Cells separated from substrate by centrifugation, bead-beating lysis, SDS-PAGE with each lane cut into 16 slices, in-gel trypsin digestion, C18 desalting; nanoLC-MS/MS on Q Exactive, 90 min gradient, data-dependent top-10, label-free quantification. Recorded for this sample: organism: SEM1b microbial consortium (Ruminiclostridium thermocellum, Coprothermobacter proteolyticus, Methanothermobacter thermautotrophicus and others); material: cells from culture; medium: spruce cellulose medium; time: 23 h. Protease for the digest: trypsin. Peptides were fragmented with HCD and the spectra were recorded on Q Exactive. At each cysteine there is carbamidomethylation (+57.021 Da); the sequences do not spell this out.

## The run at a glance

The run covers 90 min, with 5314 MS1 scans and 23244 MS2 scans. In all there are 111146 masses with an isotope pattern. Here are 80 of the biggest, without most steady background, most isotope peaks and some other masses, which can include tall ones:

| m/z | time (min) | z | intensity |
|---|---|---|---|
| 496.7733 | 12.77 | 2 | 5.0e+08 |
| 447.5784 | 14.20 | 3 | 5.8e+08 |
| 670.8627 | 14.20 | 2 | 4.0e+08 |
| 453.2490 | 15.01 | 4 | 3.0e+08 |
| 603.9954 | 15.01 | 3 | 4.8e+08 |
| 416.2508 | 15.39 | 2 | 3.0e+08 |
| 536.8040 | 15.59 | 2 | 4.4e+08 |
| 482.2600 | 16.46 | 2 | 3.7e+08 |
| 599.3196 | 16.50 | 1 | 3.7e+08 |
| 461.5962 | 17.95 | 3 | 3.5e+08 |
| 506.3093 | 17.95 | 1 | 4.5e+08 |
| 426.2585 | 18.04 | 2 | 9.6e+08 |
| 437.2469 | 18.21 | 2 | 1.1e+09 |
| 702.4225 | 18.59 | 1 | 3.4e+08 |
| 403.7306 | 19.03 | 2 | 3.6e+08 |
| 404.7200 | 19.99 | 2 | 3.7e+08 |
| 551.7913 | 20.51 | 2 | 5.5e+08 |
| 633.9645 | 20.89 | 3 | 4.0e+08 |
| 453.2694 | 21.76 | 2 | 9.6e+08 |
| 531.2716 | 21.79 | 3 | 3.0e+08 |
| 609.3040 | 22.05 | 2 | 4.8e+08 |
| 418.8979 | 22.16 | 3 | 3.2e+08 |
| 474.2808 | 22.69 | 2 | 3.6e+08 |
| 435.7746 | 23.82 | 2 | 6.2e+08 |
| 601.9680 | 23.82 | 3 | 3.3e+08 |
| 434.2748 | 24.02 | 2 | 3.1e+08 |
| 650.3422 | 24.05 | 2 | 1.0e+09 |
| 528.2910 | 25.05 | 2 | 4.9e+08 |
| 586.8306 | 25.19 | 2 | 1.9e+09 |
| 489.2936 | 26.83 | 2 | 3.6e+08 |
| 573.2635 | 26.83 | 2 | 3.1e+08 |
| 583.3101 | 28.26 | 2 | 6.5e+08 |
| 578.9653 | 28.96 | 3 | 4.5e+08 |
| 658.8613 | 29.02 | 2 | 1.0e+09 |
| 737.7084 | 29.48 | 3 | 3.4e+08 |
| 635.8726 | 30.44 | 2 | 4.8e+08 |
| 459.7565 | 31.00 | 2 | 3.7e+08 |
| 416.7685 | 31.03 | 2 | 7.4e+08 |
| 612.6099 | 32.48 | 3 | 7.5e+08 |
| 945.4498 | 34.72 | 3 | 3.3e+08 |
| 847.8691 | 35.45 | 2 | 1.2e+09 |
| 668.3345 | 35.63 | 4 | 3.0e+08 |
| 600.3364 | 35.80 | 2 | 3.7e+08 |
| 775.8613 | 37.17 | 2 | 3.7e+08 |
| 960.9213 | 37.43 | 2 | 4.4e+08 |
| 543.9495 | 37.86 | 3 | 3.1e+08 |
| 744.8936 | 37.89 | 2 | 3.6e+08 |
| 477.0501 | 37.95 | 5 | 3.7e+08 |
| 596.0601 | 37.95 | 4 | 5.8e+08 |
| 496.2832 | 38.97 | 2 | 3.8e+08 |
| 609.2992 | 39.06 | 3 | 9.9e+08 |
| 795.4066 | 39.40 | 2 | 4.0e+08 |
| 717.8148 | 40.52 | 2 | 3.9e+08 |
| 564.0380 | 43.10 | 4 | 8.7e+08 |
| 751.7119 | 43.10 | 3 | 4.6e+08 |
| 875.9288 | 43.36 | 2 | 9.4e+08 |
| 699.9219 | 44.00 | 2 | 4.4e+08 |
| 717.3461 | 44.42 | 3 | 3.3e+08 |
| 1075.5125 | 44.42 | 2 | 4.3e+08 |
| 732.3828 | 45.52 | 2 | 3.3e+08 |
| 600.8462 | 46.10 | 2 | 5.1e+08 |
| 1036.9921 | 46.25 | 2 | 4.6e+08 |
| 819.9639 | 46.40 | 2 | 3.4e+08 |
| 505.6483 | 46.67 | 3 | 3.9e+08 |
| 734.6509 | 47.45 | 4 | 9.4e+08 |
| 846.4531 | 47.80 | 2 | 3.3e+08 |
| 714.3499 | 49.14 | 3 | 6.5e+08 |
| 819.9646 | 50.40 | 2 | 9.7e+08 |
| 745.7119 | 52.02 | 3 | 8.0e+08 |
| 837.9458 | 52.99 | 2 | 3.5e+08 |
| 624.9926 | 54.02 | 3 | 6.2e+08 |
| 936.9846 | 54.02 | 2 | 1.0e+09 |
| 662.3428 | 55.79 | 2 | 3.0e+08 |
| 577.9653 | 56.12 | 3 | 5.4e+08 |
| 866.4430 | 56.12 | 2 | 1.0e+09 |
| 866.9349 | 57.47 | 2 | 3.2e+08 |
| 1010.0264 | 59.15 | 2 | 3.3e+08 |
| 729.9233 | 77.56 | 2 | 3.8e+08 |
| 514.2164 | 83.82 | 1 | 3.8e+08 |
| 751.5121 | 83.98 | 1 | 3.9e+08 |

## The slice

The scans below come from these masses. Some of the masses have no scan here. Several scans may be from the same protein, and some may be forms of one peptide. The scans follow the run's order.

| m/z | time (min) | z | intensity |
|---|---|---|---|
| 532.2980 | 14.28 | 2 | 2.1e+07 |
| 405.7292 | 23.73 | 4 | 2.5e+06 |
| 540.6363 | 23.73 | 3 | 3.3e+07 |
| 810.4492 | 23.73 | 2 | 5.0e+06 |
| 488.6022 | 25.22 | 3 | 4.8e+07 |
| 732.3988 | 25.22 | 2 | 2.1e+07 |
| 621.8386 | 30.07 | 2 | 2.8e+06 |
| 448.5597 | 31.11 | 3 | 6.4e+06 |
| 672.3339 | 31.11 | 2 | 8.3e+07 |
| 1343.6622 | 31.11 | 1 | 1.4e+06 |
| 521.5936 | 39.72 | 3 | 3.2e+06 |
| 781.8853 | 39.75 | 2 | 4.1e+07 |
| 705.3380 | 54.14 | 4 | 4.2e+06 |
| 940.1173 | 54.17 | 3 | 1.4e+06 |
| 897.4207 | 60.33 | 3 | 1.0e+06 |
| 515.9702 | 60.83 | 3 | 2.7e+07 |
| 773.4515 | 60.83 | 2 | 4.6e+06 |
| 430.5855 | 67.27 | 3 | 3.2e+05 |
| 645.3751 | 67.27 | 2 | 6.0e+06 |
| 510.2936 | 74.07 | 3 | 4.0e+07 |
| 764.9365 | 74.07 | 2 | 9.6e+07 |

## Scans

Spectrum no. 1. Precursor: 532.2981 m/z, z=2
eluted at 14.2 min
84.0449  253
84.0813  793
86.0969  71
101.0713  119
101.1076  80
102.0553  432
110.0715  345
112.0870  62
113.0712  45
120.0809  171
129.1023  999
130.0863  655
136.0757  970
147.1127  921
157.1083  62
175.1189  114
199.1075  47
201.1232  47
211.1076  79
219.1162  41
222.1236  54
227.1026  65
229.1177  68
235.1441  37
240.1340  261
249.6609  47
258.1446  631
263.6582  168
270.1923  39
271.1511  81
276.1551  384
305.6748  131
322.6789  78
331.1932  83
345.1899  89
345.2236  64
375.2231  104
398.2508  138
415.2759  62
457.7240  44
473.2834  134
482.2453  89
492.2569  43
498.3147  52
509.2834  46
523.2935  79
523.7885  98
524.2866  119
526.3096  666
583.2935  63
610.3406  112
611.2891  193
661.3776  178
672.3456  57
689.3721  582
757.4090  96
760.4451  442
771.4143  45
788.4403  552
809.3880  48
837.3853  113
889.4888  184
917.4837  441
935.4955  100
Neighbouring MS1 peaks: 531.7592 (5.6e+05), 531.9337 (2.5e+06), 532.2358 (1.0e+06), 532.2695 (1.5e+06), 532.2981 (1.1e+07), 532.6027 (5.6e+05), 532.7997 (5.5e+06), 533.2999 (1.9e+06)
Fragment ions:
mz,ion
84.04,E-18 immonium
84.08,K-17 immonium
86.10,L/I immonium
101.07,Q immonium
101.11,K immonium
102.06,E immonium
112.09,R-17 immonium
129.10,y(1)-18
130.09,y(1)-17
136.08,Y immonium
147.11,y(1)
201.12,int VE-28
211.11,int VE-18
229.12,int VE
258.14,y(2)-18
263.66,b(4)(2+)
270.19,b(2)
276.16,y(2)
345.19,b(5)(2+)
375.22,y(3)
398.25,b(3)
498.31,a(4)
509.28,b(4)-17
523.29,precursor-18(2+)
523.79,precursor-17(2+)
524.29,precursor-17(2+)+i
526.31,b(4)
661.38,a(5)
672.35,b(5)-17
689.37,b(5)
760.45,a(6)
771.41,b(6)-17
788.44,b(6)
889.49,a(7)
917.48,b(7)
Peptide call: RLQQYVEK
Posterior probability: 0.99
Could also be: nothing close
Further peaks fit a co-eluting peptide: RNPNEPEFHQAVR [z=3] - y(1) 175.12, b(2) 271.15, y(3) 345.22, y(4) 473.28, b(4) 482.25, y(5) 610.34, b(5) 611.29, y(6) 757.41, b(7) 837.39

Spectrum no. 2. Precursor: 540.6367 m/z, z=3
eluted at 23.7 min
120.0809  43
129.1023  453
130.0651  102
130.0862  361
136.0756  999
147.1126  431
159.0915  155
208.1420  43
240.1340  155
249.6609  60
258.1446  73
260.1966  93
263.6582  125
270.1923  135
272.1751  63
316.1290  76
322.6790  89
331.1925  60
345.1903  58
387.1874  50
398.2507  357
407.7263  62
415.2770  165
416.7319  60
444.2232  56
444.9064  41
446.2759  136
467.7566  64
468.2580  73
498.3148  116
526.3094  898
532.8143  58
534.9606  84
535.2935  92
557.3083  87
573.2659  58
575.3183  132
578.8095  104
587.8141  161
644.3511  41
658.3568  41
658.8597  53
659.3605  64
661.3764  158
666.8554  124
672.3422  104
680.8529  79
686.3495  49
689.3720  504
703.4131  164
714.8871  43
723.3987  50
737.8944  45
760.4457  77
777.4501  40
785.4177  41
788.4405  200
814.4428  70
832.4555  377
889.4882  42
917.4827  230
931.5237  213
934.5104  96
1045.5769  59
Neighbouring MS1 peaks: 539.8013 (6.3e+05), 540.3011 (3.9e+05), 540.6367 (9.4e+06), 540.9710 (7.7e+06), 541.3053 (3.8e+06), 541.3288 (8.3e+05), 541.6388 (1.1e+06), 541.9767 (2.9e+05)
Relative to scan 1, this peptide measures about 556.31 Da heavier. The peaks in common include scan 1's b(3), b(4), b(4)(2+), b(5), b(5)(2+), b(6), b(7) and y(1). Shifted by that mass: scan 1's y(2) to 832.46 (y(6) here), y(3) to 931.52 (y(7) here).
Fragment ions:
mz,ion
129.10,y(1)-18
130.09,y(1)-17
136.08,Y immonium
147.11,y(1)
159.09,W immonium
240.13,int EK-18
258.14,int EK
260.20,y(2)
263.66,b(4)(2+)
270.19,b(2)
316.13,int EW
345.19,b(5)(2+)
387.19,int EKE
398.25,b(3)
407.73,y(6)-18(2+)
416.73,y(6)(2+)
444.22,int KEW
446.28,y(3)
498.31,a(4)
526.31,b(4)
534.96,precursor-17(3+)
535.29,precursor-17(3+)+i
557.31,y(4)-18
573.27,int EKEW
575.32,y(4)
578.81,b(9)-18(2+)
587.81,b(9)(2+)
661.38,a(5)
666.86,y(10)-18(2+)
672.34,b(5)-17
680.85,b(10)(2+)
689.37,b(5)
703.41,y(5)
723.40,y(11)-18(2+)
760.45,a(6)
788.44,b(6)
814.44,y(6)-18
832.46,y(6)
889.49,a(7)
917.48,b(7)
931.52,y(7)
1045.58,b(8)
Peptide call: RLQQYVEKEWIK
Posterior probability: 0.99
Could also be: nothing close

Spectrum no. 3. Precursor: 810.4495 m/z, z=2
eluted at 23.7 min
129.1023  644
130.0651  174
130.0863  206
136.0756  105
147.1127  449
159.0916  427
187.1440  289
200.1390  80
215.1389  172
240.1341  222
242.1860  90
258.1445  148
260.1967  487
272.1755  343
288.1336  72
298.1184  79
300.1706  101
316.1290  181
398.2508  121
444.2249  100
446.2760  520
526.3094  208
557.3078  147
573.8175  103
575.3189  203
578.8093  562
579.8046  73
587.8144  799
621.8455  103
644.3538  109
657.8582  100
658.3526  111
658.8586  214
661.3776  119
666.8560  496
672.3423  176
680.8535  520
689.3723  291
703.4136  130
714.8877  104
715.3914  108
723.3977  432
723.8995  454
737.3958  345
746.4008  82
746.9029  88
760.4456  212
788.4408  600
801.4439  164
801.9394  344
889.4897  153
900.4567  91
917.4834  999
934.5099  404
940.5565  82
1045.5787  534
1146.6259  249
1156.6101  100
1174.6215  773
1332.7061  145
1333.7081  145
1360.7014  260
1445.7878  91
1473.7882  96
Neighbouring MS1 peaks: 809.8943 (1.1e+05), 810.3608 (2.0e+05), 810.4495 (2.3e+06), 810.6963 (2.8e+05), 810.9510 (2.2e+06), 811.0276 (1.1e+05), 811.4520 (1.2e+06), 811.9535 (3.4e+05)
The same neutral mass as scan 2, in a different charge state and at about the same time. The peaks in common include scan 2's b(8), b(9)(2+), b(10)(2+), y(1), y(2), y(3), y(4) and y(5).
Fragment ions:
mz,ion
129.10,y(1)-18
130.09,y(1)-17
136.08,Y immonium
147.11,y(1)
159.09,W immonium
240.13,int EK-18
242.19,y(2)-18
258.14,int EK
260.20,y(2)
272.18,int WI-28
288.13,int EW-28
298.12,int EW-18
300.17,int WI
316.13,int EW
398.25,b(3)
444.22,int KEW
446.28,y(3)
526.31,b(4)
557.31,y(4)-18
575.32,y(4)
578.81,b(9)-18(2+)
587.81,b(9)(2+)
661.38,a(5)
666.86,y(10)-18(2+)
672.34,b(5)-17
680.85,b(10)(2+)
689.37,b(5)
703.41,y(5)
723.40,y(11)-18(2+)
723.90,y(11)-18(2+)+i
737.40,b(11)(2+)
760.45,a(6)
788.44,b(6)
801.44,precursor-18(2+)
801.94,precursor-17(2+)
889.49,a(7)
900.46,b(7)-17
917.48,b(7)
1045.58,b(8)
1146.63,a(9)
1156.61,b(9)-18
1174.62,b(9)
1332.71,y(10)-18
1333.71,y(10)-18+i
1360.70,b(10)
1445.79,y(11)-18
1473.79,b(11)
Peptide call: RLQQYVEKEWIK
Posterior probability: 0.99
Could also be: nothing close

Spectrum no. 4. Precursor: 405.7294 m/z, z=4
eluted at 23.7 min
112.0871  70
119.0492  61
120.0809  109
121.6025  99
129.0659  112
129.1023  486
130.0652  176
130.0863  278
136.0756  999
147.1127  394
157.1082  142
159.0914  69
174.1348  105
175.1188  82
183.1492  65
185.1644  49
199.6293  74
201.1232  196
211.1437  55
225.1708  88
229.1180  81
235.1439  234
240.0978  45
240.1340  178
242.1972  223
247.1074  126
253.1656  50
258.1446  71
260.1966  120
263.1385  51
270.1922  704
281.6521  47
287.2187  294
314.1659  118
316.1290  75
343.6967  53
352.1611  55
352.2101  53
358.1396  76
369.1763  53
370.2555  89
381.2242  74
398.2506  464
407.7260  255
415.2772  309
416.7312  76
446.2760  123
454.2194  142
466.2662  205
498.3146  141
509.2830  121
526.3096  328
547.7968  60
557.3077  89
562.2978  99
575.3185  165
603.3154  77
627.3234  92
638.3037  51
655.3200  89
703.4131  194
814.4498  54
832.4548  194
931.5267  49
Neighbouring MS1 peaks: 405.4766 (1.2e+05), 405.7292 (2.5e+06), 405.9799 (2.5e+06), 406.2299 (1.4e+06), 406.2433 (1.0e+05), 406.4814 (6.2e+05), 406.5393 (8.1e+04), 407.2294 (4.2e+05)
Same neutral mass as scan 2, at another charge and at about the same time. Shared peaks include that scan's y(1), y(2), y(3), y(4), y(5), y(6), y(6)(2+) and y(7).
Fragment ions:
mz,ion
112.09,R-17 immonium
129.10,y(1)-18
130.09,y(1)-17
136.08,Y immonium
147.11,y(1)
159.09,W immonium
199.63,b(3)(2+)
201.12,int VE-28
229.12,int VE
235.14,y(5)(3+)
240.13,int EK-18
242.20,a(2)
253.17,b(2)-17
258.14,int EK
260.20,y(2)
263.14,int YV
270.19,b(2)
316.13,int EW
343.70,y(5)-17(2+)
352.21,y(5)(2+)
370.26,a(3)
381.22,b(3)-17
398.25,b(3)
407.73,y(6)-18(2+)
416.73,y(6)(2+)
446.28,y(3)
466.27,y(7)(2+)
498.31,a(4)
509.28,b(4)-17
526.31,b(4)
547.80,y(8)(2+)
557.31,y(4)-18
575.32,y(4)
603.32,y(9)-17(2+)
703.41,y(5)
814.45,y(6)-18
832.45,y(6)
931.53,y(7)
Peptide call: RLQQYVEKEWIK
Posterior probability: 0.99
Could also be: nothing close

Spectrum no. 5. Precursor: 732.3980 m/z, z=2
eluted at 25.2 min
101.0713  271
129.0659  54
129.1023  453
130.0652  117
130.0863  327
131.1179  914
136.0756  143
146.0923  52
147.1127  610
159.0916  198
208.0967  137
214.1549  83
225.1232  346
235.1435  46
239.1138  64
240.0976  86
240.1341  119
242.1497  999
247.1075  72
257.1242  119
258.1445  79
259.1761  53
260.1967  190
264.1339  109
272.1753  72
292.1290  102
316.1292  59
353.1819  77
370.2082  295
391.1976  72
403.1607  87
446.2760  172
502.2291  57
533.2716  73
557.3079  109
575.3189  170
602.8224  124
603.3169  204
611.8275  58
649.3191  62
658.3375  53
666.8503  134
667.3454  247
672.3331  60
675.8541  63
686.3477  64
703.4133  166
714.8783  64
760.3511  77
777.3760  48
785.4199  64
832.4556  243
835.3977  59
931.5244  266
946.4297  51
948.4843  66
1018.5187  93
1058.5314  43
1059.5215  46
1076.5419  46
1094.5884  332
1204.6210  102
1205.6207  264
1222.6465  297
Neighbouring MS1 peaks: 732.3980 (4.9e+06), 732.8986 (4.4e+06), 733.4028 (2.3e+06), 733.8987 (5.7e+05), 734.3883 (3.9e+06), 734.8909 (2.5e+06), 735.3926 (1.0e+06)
Against scan 3, the neutral mass is about 156.10 Da lighter. Recurring here: that scan's y(1), y(2), y(3), y(4) and y(5). Shifted by that mass: scan 3's b(3) to 242.15 (b(2) here), b(4) to 370.21 (b(3) here), b(5) to 533.27 (b(4) here), b(9) to 1018.52 (b(8) here).
Fragment ions:
mz,ion
101.07,Q immonium
129.10,y(1)-18
130.09,y(1)-17
136.08,Y immonium
147.11,y(1)
159.09,W immonium
214.15,a(2)
225.12,b(2)-17
240.13,int EK-18
242.15,b(2)
257.12,int QQ
258.14,int EK
260.20,y(2)
264.13,int QY-28
292.13,int QY
316.13,int EW
353.18,b(3)-17
370.21,b(3)
391.20,int QYV
446.28,y(3)
533.27,b(4)
557.31,y(4)-18
575.32,y(4)
602.82,y(9)-18(2+)
603.32,y(9)-17(2+)
611.83,y(9)(2+)
666.85,y(10)-18(2+)
667.35,y(10)-17(2+)
675.85,y(10)(2+)
703.41,y(5)
832.46,y(6)
931.52,y(7)
1018.52,b(8)
1094.59,y(8)
1205.62,y(9)-17
1222.65,y(9)
Peptide call: LQQYVEKEWIK
Posterior probability: 0.99
Could also be: nothing close

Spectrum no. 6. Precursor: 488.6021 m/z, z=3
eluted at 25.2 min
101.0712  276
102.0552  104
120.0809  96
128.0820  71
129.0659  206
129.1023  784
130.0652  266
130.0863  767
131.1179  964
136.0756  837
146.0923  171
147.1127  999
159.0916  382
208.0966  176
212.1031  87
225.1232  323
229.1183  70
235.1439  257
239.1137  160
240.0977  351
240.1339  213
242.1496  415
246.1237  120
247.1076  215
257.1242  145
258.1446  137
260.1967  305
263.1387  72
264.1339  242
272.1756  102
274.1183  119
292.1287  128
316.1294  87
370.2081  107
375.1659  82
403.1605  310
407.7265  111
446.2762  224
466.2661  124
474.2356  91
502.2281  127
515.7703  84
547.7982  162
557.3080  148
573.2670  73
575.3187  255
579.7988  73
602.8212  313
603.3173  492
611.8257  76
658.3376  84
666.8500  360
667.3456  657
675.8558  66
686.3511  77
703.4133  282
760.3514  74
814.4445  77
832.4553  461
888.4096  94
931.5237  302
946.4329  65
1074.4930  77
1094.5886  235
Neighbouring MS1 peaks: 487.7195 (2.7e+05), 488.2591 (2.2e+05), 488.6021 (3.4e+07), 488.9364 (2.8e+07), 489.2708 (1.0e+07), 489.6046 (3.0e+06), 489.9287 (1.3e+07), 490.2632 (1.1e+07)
The same neutral mass as scan 5, in a different charge state and at about the same time. The peaks in common include that scan's y(3), y(4), y(5), y(6), y(7), y(8), y(9)(2+) and y(10)(2+).
Fragment ions:
mz,ion
101.07,Q immonium
102.06,E immonium
129.10,y(1)-18
130.09,y(1)-17
136.08,Y immonium
147.11,y(1)
159.09,W immonium
225.12,b(2)-17
229.12,int VE
235.14,int YV-28
240.13,int EK-18
242.15,b(2)
257.12,int QQ
258.14,int EK
260.20,y(2)
263.14,int YV
264.13,int QY-28
292.13,int QY
316.13,int EW
370.21,b(3)
407.73,y(6)-18(2+)
446.28,y(3)
466.27,y(7)(2+)
547.80,y(8)(2+)
557.31,y(4)-18
573.27,int EKEW
575.32,y(4)
602.82,y(9)-18(2+)
603.32,y(9)-17(2+)
611.83,y(9)(2+)
666.85,y(10)-18(2+)
667.35,y(10)-17(2+)
675.86,y(10)(2+)
703.41,y(5)
814.44,y(6)-18
832.46,y(6)
931.52,y(7)
1094.59,y(8)
Peptide call: LQQYVEKEWIK
Posterior probability: 0.99
Could also be: nothing close

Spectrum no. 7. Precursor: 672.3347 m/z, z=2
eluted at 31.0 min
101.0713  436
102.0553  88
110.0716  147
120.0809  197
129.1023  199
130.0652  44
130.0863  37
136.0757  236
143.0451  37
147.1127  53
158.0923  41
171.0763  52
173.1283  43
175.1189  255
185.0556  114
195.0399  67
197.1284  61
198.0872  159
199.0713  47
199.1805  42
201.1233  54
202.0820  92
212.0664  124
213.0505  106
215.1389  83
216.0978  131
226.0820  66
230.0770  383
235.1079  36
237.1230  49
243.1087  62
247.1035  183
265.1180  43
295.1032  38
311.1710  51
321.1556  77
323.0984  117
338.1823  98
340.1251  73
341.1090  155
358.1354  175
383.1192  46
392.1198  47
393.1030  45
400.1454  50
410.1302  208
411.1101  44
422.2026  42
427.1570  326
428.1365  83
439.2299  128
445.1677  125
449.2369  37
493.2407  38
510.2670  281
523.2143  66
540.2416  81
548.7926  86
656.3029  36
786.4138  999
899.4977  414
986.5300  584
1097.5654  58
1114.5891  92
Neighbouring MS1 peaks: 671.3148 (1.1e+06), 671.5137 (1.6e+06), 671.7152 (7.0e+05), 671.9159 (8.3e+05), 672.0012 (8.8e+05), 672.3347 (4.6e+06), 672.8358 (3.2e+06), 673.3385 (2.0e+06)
Fragment ions:
mz,ion
101.07,Q immonium
136.08,Y immonium
158.09,y(1)-17
173.13,int SI-28
175.12,y(1)
198.09,int QS-18
201.12,int SI
202.08,a(2)
212.07,b(2)-18
213.05,b(2)-17
216.10,int QS
230.08,b(2)
235.11,int YA
237.12,int TY-28
243.11,int NQ
265.12,int TY
321.16,y(2)-17
338.18,y(2)
340.13,b(3)-18
341.11,b(3)-17
358.14,b(3)
422.20,y(3)-17
427.16,b(4)-18
428.14,b(4)-17
439.23,y(3)
445.17,b(4)
449.24,int IYAT
493.24,y(4)-17
510.27,y(4)
540.24,b(5)-18
548.79,y(9)-18(2+)
656.30,y(5)-17
786.41,y(6)
899.50,y(7)
986.53,y(8)
1097.57,y(9)-17
1114.59,y(9)
Peptide call: DNQSIIYATYR
Posterior probability: 0.99
Could also be: nothing close

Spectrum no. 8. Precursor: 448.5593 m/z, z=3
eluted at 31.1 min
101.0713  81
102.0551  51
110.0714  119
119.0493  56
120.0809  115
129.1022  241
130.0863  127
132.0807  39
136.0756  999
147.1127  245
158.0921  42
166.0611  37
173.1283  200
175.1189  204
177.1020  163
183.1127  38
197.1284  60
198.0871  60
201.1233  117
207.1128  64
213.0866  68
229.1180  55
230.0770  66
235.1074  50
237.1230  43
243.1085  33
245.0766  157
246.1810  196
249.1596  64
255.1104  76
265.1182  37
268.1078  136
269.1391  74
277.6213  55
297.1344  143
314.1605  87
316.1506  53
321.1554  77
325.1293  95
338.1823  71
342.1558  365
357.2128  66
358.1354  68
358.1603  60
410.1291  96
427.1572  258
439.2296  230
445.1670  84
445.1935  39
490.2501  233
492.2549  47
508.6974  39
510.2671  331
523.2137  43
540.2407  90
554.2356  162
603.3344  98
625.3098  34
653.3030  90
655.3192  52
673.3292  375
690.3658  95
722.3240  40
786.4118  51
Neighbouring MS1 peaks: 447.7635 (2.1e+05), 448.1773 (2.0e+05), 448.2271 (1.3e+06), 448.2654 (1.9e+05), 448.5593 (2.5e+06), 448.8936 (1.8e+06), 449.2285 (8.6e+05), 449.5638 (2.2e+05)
Same neutral mass as scan 7, at another charge and at about the same time. Shared peaks include that scan's b(2), b(3), b(4), y(1), y(2), y(3), y(4) and y(6).
Fragment ions:
mz,ion
101.07,Q immonium
136.08,Y immonium
158.09,y(1)-17
175.12,y(1)
230.08,b(2)
321.16,y(2)-17
338.18,y(2)
358.14,b(3)
427.16,b(4)-18
439.23,y(3)
445.17,b(4)
492.25,y(4)-18
510.27,y(4)
540.24,b(5)-18
655.32,y(5)-18
673.33,y(5)
786.41,y(6)
Peptide call: DNQSIIYATYR
Posterior probability: 0.99
Could also be: nothing close

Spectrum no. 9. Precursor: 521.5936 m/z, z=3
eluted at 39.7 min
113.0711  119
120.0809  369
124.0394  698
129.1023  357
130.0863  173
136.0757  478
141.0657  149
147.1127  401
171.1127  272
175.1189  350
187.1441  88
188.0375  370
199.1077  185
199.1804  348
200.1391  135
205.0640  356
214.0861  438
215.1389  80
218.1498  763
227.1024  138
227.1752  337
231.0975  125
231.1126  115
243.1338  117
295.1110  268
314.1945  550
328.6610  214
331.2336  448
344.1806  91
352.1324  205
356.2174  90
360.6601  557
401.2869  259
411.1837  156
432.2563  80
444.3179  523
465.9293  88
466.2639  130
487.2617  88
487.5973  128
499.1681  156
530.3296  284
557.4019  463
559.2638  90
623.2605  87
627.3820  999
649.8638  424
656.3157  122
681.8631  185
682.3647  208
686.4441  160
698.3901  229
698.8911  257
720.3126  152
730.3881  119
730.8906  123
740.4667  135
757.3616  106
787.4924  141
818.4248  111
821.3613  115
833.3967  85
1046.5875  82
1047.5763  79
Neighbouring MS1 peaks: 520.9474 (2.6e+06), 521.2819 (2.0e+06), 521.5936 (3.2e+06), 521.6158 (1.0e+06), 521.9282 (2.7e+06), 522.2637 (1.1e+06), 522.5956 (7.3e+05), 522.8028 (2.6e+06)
Fragment ions:
mz,ion
120.08,F immonium
129.10,y(1)-18
130.09,y(1)-17
136.08,Y immonium
141.07,b(2)-64
147.11,y(1)
200.14,y(2)-18
205.06,b(2)
218.15,y(2)
331.23,y(3)
344.18,int TEI
352.13,b(3)
356.22,int EIL
444.32,y(4)
499.17,b(4)
557.40,y(5)
686.44,y(6)
787.49,y(7)
1046.59,y(9)-18
1047.58,y(9)-17
Peptide call: GM[Oxidation]FM[Oxidation]YNTEILIAK
Posterior probability: 0.99
Could also be: nothing close

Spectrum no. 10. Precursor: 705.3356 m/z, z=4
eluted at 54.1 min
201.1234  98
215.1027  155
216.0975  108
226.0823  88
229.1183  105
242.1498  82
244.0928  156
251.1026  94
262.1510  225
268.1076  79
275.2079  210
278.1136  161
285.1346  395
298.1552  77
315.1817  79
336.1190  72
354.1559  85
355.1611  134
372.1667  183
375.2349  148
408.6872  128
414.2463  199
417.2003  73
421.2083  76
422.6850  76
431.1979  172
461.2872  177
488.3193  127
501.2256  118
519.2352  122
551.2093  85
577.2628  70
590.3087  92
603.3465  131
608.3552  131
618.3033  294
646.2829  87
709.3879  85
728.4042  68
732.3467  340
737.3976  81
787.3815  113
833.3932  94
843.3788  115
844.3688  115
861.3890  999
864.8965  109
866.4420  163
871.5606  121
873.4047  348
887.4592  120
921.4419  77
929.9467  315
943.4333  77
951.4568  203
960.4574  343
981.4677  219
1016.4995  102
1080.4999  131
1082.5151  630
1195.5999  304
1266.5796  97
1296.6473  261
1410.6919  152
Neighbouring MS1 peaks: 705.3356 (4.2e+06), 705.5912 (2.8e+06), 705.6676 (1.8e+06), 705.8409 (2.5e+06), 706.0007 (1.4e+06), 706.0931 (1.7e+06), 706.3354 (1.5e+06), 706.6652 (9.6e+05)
Fragment ions:
mz,ion
201.12,int EV-28
216.10,int NT
226.08,int NE-18
229.12,int EV
244.09,int NE
275.21,y(2)
278.11,int YN
285.13,b(2)
315.18,int WK
336.12,int GDY
354.16,b(3)-18
372.17,b(3)
422.69,b(7)-17(2+)
431.20,b(7)(2+)
461.29,y(3)
501.23,b(4)-18
519.24,b(4)
590.31,a(5)
608.36,y(4)
618.30,b(5)
732.35,b(6)
737.40,y(5)
787.38,y(12)(2+)
833.39,a(7)
843.38,b(7)-18
844.37,b(7)-17
861.39,b(7)
864.90,y(14)-17(2+)
866.44,y(6)
873.40,y(14)(2+)
921.44,y(15)-17(2+)
929.95,y(15)(2+)
943.43,b(8)-17
960.46,b(8)
981.47,y(7)
1082.52,y(8)
1195.60,y(9)
1296.65,y(10)
1410.69,y(11)
Peptide call: FHSFVNEVIGDYNTLTDEEFWKK
Posterior probability: 0.90
Could also be: nothing close
Further peaks fit a co-eluting peptide: DVGTIQAYWESNM[Oxidation]DLISR [z=3] - b(2) 215.10, y(2) 262.15, y(3) 375.23, y(4) 488.32, y(5) 603.35, y(8) 951.46, y(9) 1080.50, y(10) 1266.58

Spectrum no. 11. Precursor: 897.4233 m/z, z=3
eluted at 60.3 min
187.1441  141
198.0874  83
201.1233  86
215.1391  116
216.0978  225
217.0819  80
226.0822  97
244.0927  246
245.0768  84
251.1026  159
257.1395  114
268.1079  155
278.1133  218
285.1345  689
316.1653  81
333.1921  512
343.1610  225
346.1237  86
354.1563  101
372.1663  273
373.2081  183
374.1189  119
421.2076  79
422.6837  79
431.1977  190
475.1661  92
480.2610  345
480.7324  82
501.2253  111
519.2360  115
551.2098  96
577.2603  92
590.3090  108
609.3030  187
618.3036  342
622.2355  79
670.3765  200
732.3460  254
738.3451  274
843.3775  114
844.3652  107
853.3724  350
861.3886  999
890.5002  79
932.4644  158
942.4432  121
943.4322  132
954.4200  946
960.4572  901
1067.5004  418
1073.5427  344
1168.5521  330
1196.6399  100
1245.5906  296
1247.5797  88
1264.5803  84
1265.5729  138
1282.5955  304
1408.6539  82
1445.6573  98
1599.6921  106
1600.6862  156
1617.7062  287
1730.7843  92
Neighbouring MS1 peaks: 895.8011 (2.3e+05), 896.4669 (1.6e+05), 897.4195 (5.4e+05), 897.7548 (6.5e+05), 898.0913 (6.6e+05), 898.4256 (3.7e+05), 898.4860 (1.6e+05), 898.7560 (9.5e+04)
Compared with scan 10, this peptide measures about 128.07 Da lighter. Shared peaks include that scan's b(2), b(3), b(4), b(5), b(6), b(7), b(7)(2+) and b(8).
Fragment ions:
mz,ion
187.14,int TL-28
198.09,int NT-18
215.14,int TL
216.10,int NT
217.08,int TD
226.08,int NE-18
244.09,int NE
245.08,int DE
257.14,a(2)
278.11,int YN
285.13,b(2)
316.17,y(2)-17
333.19,y(2)
343.16,int VNE
346.12,int TDE
354.16,b(3)-18
372.17,b(3)
374.12,int DEE
422.68,b(7)-17(2+)
431.20,b(7)(2+)
475.17,int TDEE
480.26,y(3)
480.73,b(8)(2+)
501.23,b(4)-18
519.24,b(4)
590.31,a(5)
609.30,y(4)
618.30,b(5)
732.35,b(6)
738.35,y(5)
843.38,b(7)-18
844.37,b(7)-17
853.37,y(6)
861.39,b(7)
932.46,a(8)
942.44,b(8)-18
943.43,b(8)-17
954.42,y(7)
960.46,b(8)
1067.50,y(8)
1073.54,b(9)
1168.55,y(9)
1245.59,b(11)
1264.58,y(10)-18
1265.57,y(10)-17
1282.60,y(10)
1408.65,b(12)
1445.66,y(11)
1599.69,y(13)-18
1600.69,y(13)-17
1617.71,y(13)
1730.78,y(14)
Peptide call: FHSFVNEVIGDYNTLTDEEFWK
Posterior probability: 0.99
Could also be: nothing close

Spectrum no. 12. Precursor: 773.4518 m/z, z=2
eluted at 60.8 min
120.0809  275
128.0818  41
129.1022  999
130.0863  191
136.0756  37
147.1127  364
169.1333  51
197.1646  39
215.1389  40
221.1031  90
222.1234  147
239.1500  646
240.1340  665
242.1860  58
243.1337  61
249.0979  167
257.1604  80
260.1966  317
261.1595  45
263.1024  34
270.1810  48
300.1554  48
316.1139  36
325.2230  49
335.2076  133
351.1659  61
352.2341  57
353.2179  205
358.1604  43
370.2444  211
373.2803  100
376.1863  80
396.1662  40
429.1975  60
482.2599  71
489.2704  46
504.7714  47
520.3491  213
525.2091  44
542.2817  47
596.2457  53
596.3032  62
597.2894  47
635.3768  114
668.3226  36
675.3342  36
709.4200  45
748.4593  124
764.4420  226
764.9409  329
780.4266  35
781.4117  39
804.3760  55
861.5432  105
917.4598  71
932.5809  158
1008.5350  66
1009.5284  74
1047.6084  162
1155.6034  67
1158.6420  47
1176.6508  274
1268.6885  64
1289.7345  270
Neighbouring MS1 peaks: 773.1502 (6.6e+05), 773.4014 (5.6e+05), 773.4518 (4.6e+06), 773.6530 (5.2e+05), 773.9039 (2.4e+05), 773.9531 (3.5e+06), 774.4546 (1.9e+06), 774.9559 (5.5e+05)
Fragment ions:
mz,ion
120.08,F immonium
129.10,y(1)-18
130.09,y(1)-17
147.11,y(1)
215.14,int IE-28
239.15,b(2)-18
240.13,b(2)-17
242.19,y(2)-18
243.13,int IE
257.16,b(2)
260.20,y(2)
261.16,int FL
263.10,int DF
300.16,int DAL
316.11,int EDA
352.23,b(3)-18
353.22,b(3)-17
358.16,int IED
370.24,b(3)
373.28,y(3)
376.19,int IDF
429.20,int IEDA
482.26,b(4)-17
489.27,int LIDF
504.77,b(9)-18(2+)
520.35,y(4)
596.30,b(5)-18
597.29,b(5)-17
635.38,y(5)
668.32,b(6)-17
709.42,y(12)(2+)
748.46,y(6)
764.44,precursor-18(2+)
764.94,precursor-17(2+)
780.43,b(7)-18
781.41,b(7)-17
861.54,y(7)
932.58,y(8)
1008.54,b(9)-18
1009.53,b(9)-17
1047.61,y(9)
1155.60,b(10)-18
1158.64,y(10)-18
1176.65,y(10)
1268.69,b(11)-18
1289.73,y(11)
Peptide call: QKIEDALIDFLLK
Posterior probability: 0.99
Could also be: nothing close

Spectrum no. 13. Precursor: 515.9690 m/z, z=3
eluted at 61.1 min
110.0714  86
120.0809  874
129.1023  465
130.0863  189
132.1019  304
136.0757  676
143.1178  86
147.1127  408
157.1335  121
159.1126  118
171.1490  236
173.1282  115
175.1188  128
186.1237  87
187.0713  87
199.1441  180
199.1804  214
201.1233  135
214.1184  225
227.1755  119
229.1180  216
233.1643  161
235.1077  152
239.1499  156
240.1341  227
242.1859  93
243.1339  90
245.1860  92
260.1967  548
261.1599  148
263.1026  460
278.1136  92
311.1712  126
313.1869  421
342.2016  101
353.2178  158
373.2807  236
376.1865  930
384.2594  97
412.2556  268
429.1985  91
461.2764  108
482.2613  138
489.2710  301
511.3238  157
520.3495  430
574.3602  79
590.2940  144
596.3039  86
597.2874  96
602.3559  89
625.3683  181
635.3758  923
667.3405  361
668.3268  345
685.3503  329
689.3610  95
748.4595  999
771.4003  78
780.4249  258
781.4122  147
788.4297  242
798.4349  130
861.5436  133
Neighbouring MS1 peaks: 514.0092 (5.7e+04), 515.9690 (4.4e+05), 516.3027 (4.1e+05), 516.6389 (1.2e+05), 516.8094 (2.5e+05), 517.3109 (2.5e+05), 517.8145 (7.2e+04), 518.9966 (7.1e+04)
The same neutral mass as scan 12, at another charge and at about the same time. The peaks in common include that scan's y(1), y(2), y(3), y(4), y(5), y(6) and y(7).
Fragment ions:
mz,ion
120.08,b(2)-18(2+)
129.10,y(1)-18
130.09,y(1)-17
147.11,y(1)
187.07,int DA
199.18,int LI-28
201.12,int ID-28
227.18,int LI
229.12,int ID
233.16,int FL-28
235.11,int DF-28
239.15,b(2)-18
240.13,b(2)-17
242.19,y(2)-18
243.13,int IE
260.20,y(2)
261.16,int FL
263.10,int DF
342.20,int LID
353.22,b(3)-17
373.28,y(3)
376.19,int IDF
429.20,int IEDA
482.26,b(4)-17
489.27,int LIDF
520.35,y(4)
596.30,b(5)-18
597.29,b(5)-17
635.38,y(5)
667.34,b(6)-18
668.33,b(6)-17
685.35,b(6)
748.46,y(6)
780.42,b(7)-18
781.41,b(7)-17
798.43,b(7)
861.54,y(7)
Peptide call: QKIEDALIDFLLK
Posterior probability: 0.99
Could also be: nothing close

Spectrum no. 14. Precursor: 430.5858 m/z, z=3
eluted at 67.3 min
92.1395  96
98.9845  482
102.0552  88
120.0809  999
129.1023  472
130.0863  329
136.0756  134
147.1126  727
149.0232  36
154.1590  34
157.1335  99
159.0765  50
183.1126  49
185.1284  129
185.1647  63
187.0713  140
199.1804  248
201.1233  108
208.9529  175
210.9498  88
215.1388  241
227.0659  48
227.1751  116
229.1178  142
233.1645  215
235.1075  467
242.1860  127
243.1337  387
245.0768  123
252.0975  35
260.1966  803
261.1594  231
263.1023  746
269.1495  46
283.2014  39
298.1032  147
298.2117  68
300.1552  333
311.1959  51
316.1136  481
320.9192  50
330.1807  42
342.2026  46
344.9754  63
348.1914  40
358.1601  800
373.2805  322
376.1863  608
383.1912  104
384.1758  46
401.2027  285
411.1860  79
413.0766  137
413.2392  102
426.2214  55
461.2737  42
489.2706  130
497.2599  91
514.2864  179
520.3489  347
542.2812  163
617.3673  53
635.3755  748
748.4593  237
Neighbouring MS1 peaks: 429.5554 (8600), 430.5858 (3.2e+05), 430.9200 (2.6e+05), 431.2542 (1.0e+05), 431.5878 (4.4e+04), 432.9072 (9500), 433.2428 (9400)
Compared with scan 13, this peptide measures about 256.15 Da lighter. The peaks in common include that scan's y(1), y(2), y(3), y(4), y(5) and y(6). Shifted by that mass: scan 13's b(7) to 542.28 (b(5) here).
Fragment ions:
mz,ion
102.06,E immonium
120.08,F immonium
129.10,y(1)-18
130.09,y(1)-17
147.11,y(1)
157.13,int AL-28
159.08,int DA-28
185.13,int AL
187.07,int DA
199.18,int LI-28
201.12,int ID-28
215.14,a(2)
227.07,int ED-18
227.18,int LI
229.12,int ID
233.16,int FL-28
235.11,int DF-28
242.19,y(2)-18
243.13,b(2)
245.08,int ED
260.20,y(2)
261.16,int FL
263.10,int DF
298.10,int EDA-18
298.21,int ALI
300.16,int DAL
316.11,int EDA
342.20,int LID
358.16,b(3)
373.28,y(3)
376.19,int IDF
411.19,b(4)-18
413.24,int DALI
489.27,int LIDF
514.29,a(5)
520.35,y(4)
542.28,b(5)
617.37,y(5)-18
635.38,y(5)
748.46,y(6)
Peptide call: IEDALIDFLLK
Posterior probability: 0.99
Could also be: nothing close

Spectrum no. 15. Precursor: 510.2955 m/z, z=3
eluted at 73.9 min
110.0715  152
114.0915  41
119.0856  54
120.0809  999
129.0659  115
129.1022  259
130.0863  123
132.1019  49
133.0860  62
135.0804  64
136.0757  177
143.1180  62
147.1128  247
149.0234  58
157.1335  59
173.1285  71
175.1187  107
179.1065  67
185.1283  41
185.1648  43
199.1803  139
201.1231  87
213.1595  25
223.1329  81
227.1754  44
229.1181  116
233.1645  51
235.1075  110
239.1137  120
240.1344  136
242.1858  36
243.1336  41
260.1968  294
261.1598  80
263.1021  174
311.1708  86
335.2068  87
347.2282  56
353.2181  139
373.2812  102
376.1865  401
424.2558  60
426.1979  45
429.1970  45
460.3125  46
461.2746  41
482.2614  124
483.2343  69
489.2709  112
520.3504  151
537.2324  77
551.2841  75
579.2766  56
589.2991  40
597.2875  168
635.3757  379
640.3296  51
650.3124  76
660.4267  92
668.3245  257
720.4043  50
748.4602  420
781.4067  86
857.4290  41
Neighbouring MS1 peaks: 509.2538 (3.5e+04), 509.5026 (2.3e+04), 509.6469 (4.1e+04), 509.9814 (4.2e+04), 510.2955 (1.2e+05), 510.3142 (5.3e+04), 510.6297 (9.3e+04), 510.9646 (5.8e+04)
Against scan 13, this peptide measures about 17.02 Da lighter. Recurring here: scan 13's y(1), y(2), y(3), y(4), y(5) and y(6). Shifted by that mass: that scan's b(6) to 668.32, b(7) to 781.41.
Fragment ions:
mz,ion
120.08,F immonium
129.10,y(1)-18
130.09,y(1)-17
147.11,y(1)
157.13,int AL-28
185.13,int AL
199.18,int LI-28
201.12,int ID-28
227.18,int LI
229.12,int ID
233.16,int FL-28
235.11,int DF-28
240.13,b(2)
242.19,y(2)-18
243.13,int IE
260.20,y(2)
261.16,int FL
263.10,int DF
335.21,b(3)-18
353.22,b(3)
373.28,y(3)
376.19,int IDF
429.20,int IEDA
482.26,b(4)
489.27,int LIDF
520.35,y(4)
579.28,b(5)-18
597.29,b(5)
635.38,y(5)
640.33,a(6)
650.31,b(6)-18
668.32,b(6)
748.46,y(6)
781.41,b(7)
Peptide call: [Gln->pyro-Glu]-QKIEDALIDFLLK
Posterior probability: 0.99
Could also be: nothing close

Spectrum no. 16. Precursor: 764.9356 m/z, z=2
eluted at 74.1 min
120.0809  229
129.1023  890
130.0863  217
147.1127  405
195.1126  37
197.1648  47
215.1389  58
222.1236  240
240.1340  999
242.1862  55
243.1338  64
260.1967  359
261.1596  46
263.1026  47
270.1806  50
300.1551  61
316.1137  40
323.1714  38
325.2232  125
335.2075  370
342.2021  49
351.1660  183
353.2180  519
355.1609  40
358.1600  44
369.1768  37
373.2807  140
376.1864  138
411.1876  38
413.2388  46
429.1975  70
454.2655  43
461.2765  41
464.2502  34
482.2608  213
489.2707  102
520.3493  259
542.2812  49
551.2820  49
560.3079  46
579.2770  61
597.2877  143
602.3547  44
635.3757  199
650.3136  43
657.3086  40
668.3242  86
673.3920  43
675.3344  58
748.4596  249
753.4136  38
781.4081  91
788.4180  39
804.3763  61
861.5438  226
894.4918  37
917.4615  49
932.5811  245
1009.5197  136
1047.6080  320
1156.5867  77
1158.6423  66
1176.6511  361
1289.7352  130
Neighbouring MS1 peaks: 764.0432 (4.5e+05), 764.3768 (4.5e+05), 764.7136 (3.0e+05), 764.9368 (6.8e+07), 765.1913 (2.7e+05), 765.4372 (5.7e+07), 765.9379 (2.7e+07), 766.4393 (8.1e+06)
The same neutral mass as scan 15, in a different charge state and at about the same time. The peaks in common include that scan's b(6), b(7), y(1), y(2), y(3), y(4), y(5) and y(6).
Fragment ions:
mz,ion
120.08,F immonium
129.10,y(1)-18
130.09,y(1)-17
147.11,y(1)
215.14,int IE-28
222.12,b(2)-18
240.13,b(2)
242.19,y(2)-18
243.13,int IE
260.20,y(2)
261.16,int FL
263.10,int DF
300.16,int DAL
316.11,int EDA
325.22,a(3)
335.21,b(3)-18
342.20,int LID
353.22,b(3)
358.16,int IED
373.28,y(3)
376.19,int IDF
413.24,int DALI
429.20,int IEDA
454.27,a(4)
464.25,b(4)-18
482.26,b(4)
489.27,int LIDF
520.35,y(4)
579.28,b(5)-18
597.29,b(5)
635.38,y(5)
650.31,b(6)-18
668.32,b(6)
748.46,y(6)
753.41,a(7)
781.41,b(7)
861.54,y(7)
894.49,b(8)
932.58,y(8)
1009.52,b(9)
1047.61,y(9)
1156.59,b(10)
1158.64,y(10)-18
1176.65,y(10)
1289.74,y(11)
Peptide call: [Gln->pyro-Glu]-QKIEDALIDFLLK
Posterior probability: 0.99
Could also be: nothing close

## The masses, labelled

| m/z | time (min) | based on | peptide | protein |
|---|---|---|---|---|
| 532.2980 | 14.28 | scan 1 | RLQQYVEK | a variant or close relative of DUF1911 domain-containing protein (A3DEP9) |
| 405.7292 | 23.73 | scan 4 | RLQQYVEKEWIK | a variant or close relative of DUF1911 domain-containing protein (A3DEP9) |
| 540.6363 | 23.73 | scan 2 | RLQQYVEKEWIK | a variant or close relative of DUF1911 domain-containing protein (A3DEP9) |
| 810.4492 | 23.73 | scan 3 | RLQQYVEKEWIK | a variant or close relative of DUF1911 domain-containing protein (A3DEP9) |
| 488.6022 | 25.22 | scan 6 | LQQYVEKEWIK | a variant or close relative of DUF1911 domain-containing protein (A3DEP9) |
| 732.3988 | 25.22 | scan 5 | LQQYVEKEWIK | a variant or close relative of DUF1911 domain-containing protein (A3DEP9) |
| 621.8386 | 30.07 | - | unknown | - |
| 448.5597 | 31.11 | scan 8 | DNQSIIYATYR | a variant or close relative of DUF1911 domain-containing protein (A3DEP9) |
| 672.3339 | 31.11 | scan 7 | DNQSIIYATYR | a variant or close relative of DUF1911 domain-containing protein (A3DEP9) |
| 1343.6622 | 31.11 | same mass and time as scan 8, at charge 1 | DNQSIIYATYR | a variant or close relative of DUF1911 domain-containing protein (A3DEP9) |
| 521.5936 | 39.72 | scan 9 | GM[Oxidation]FM[Oxidation]YNTEILIAK | a variant or close relative of DUF1911 domain-containing protein (A3DEP9) |
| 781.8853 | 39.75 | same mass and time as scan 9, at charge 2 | GM[Oxidation]FM[Oxidation]YNTEILIAK | a variant or close relative of DUF1911 domain-containing protein (A3DEP9) |
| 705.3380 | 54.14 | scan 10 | FHSFVNEVIGDYNTLTDEEFWKK | a variant or close relative of DUF1911 domain-containing protein (A3DEP9) |
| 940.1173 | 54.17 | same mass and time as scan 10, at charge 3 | FHSFVNEVIGDYNTLTDEEFWKK | a variant or close relative of DUF1911 domain-containing protein (A3DEP9) |
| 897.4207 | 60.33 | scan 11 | FHSFVNEVIGDYNTLTDEEFWK | a variant or close relative of DUF1911 domain-containing protein (A3DEP9) |
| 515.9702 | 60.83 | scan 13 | QKIEDALIDFLLK | a variant or close relative of DUF1911 domain-containing protein (A3DEP9) |
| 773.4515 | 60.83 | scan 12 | QKIEDALIDFLLK | a variant or close relative of DUF1911 domain-containing protein (A3DEP9) |
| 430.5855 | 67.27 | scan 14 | IEDALIDFLLK | a variant or close relative of DUF1911 domain-containing protein (A3DEP9) |
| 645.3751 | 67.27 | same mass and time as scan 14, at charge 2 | IEDALIDFLLK | a variant or close relative of DUF1911 domain-containing protein (A3DEP9) |
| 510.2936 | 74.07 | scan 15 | [Gln->pyro-Glu]-QKIEDALIDFLLK | a variant or close relative of DUF1911 domain-containing protein (A3DEP9) |
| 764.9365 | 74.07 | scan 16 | [Gln->pyro-Glu]-QKIEDALIDFLLK | a variant or close relative of DUF1911 domain-containing protein (A3DEP9) |

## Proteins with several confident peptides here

- Scans 1, 2, 3, 4, 5, 6, 7, 8, 9, 10, 11, 12, 13, 14, 15 and 16: 9 peptides of DUF1911 domain-containing protein (Cthe_1196, A3DEP9, Acetivibrio thermocellus) or of its close relatives.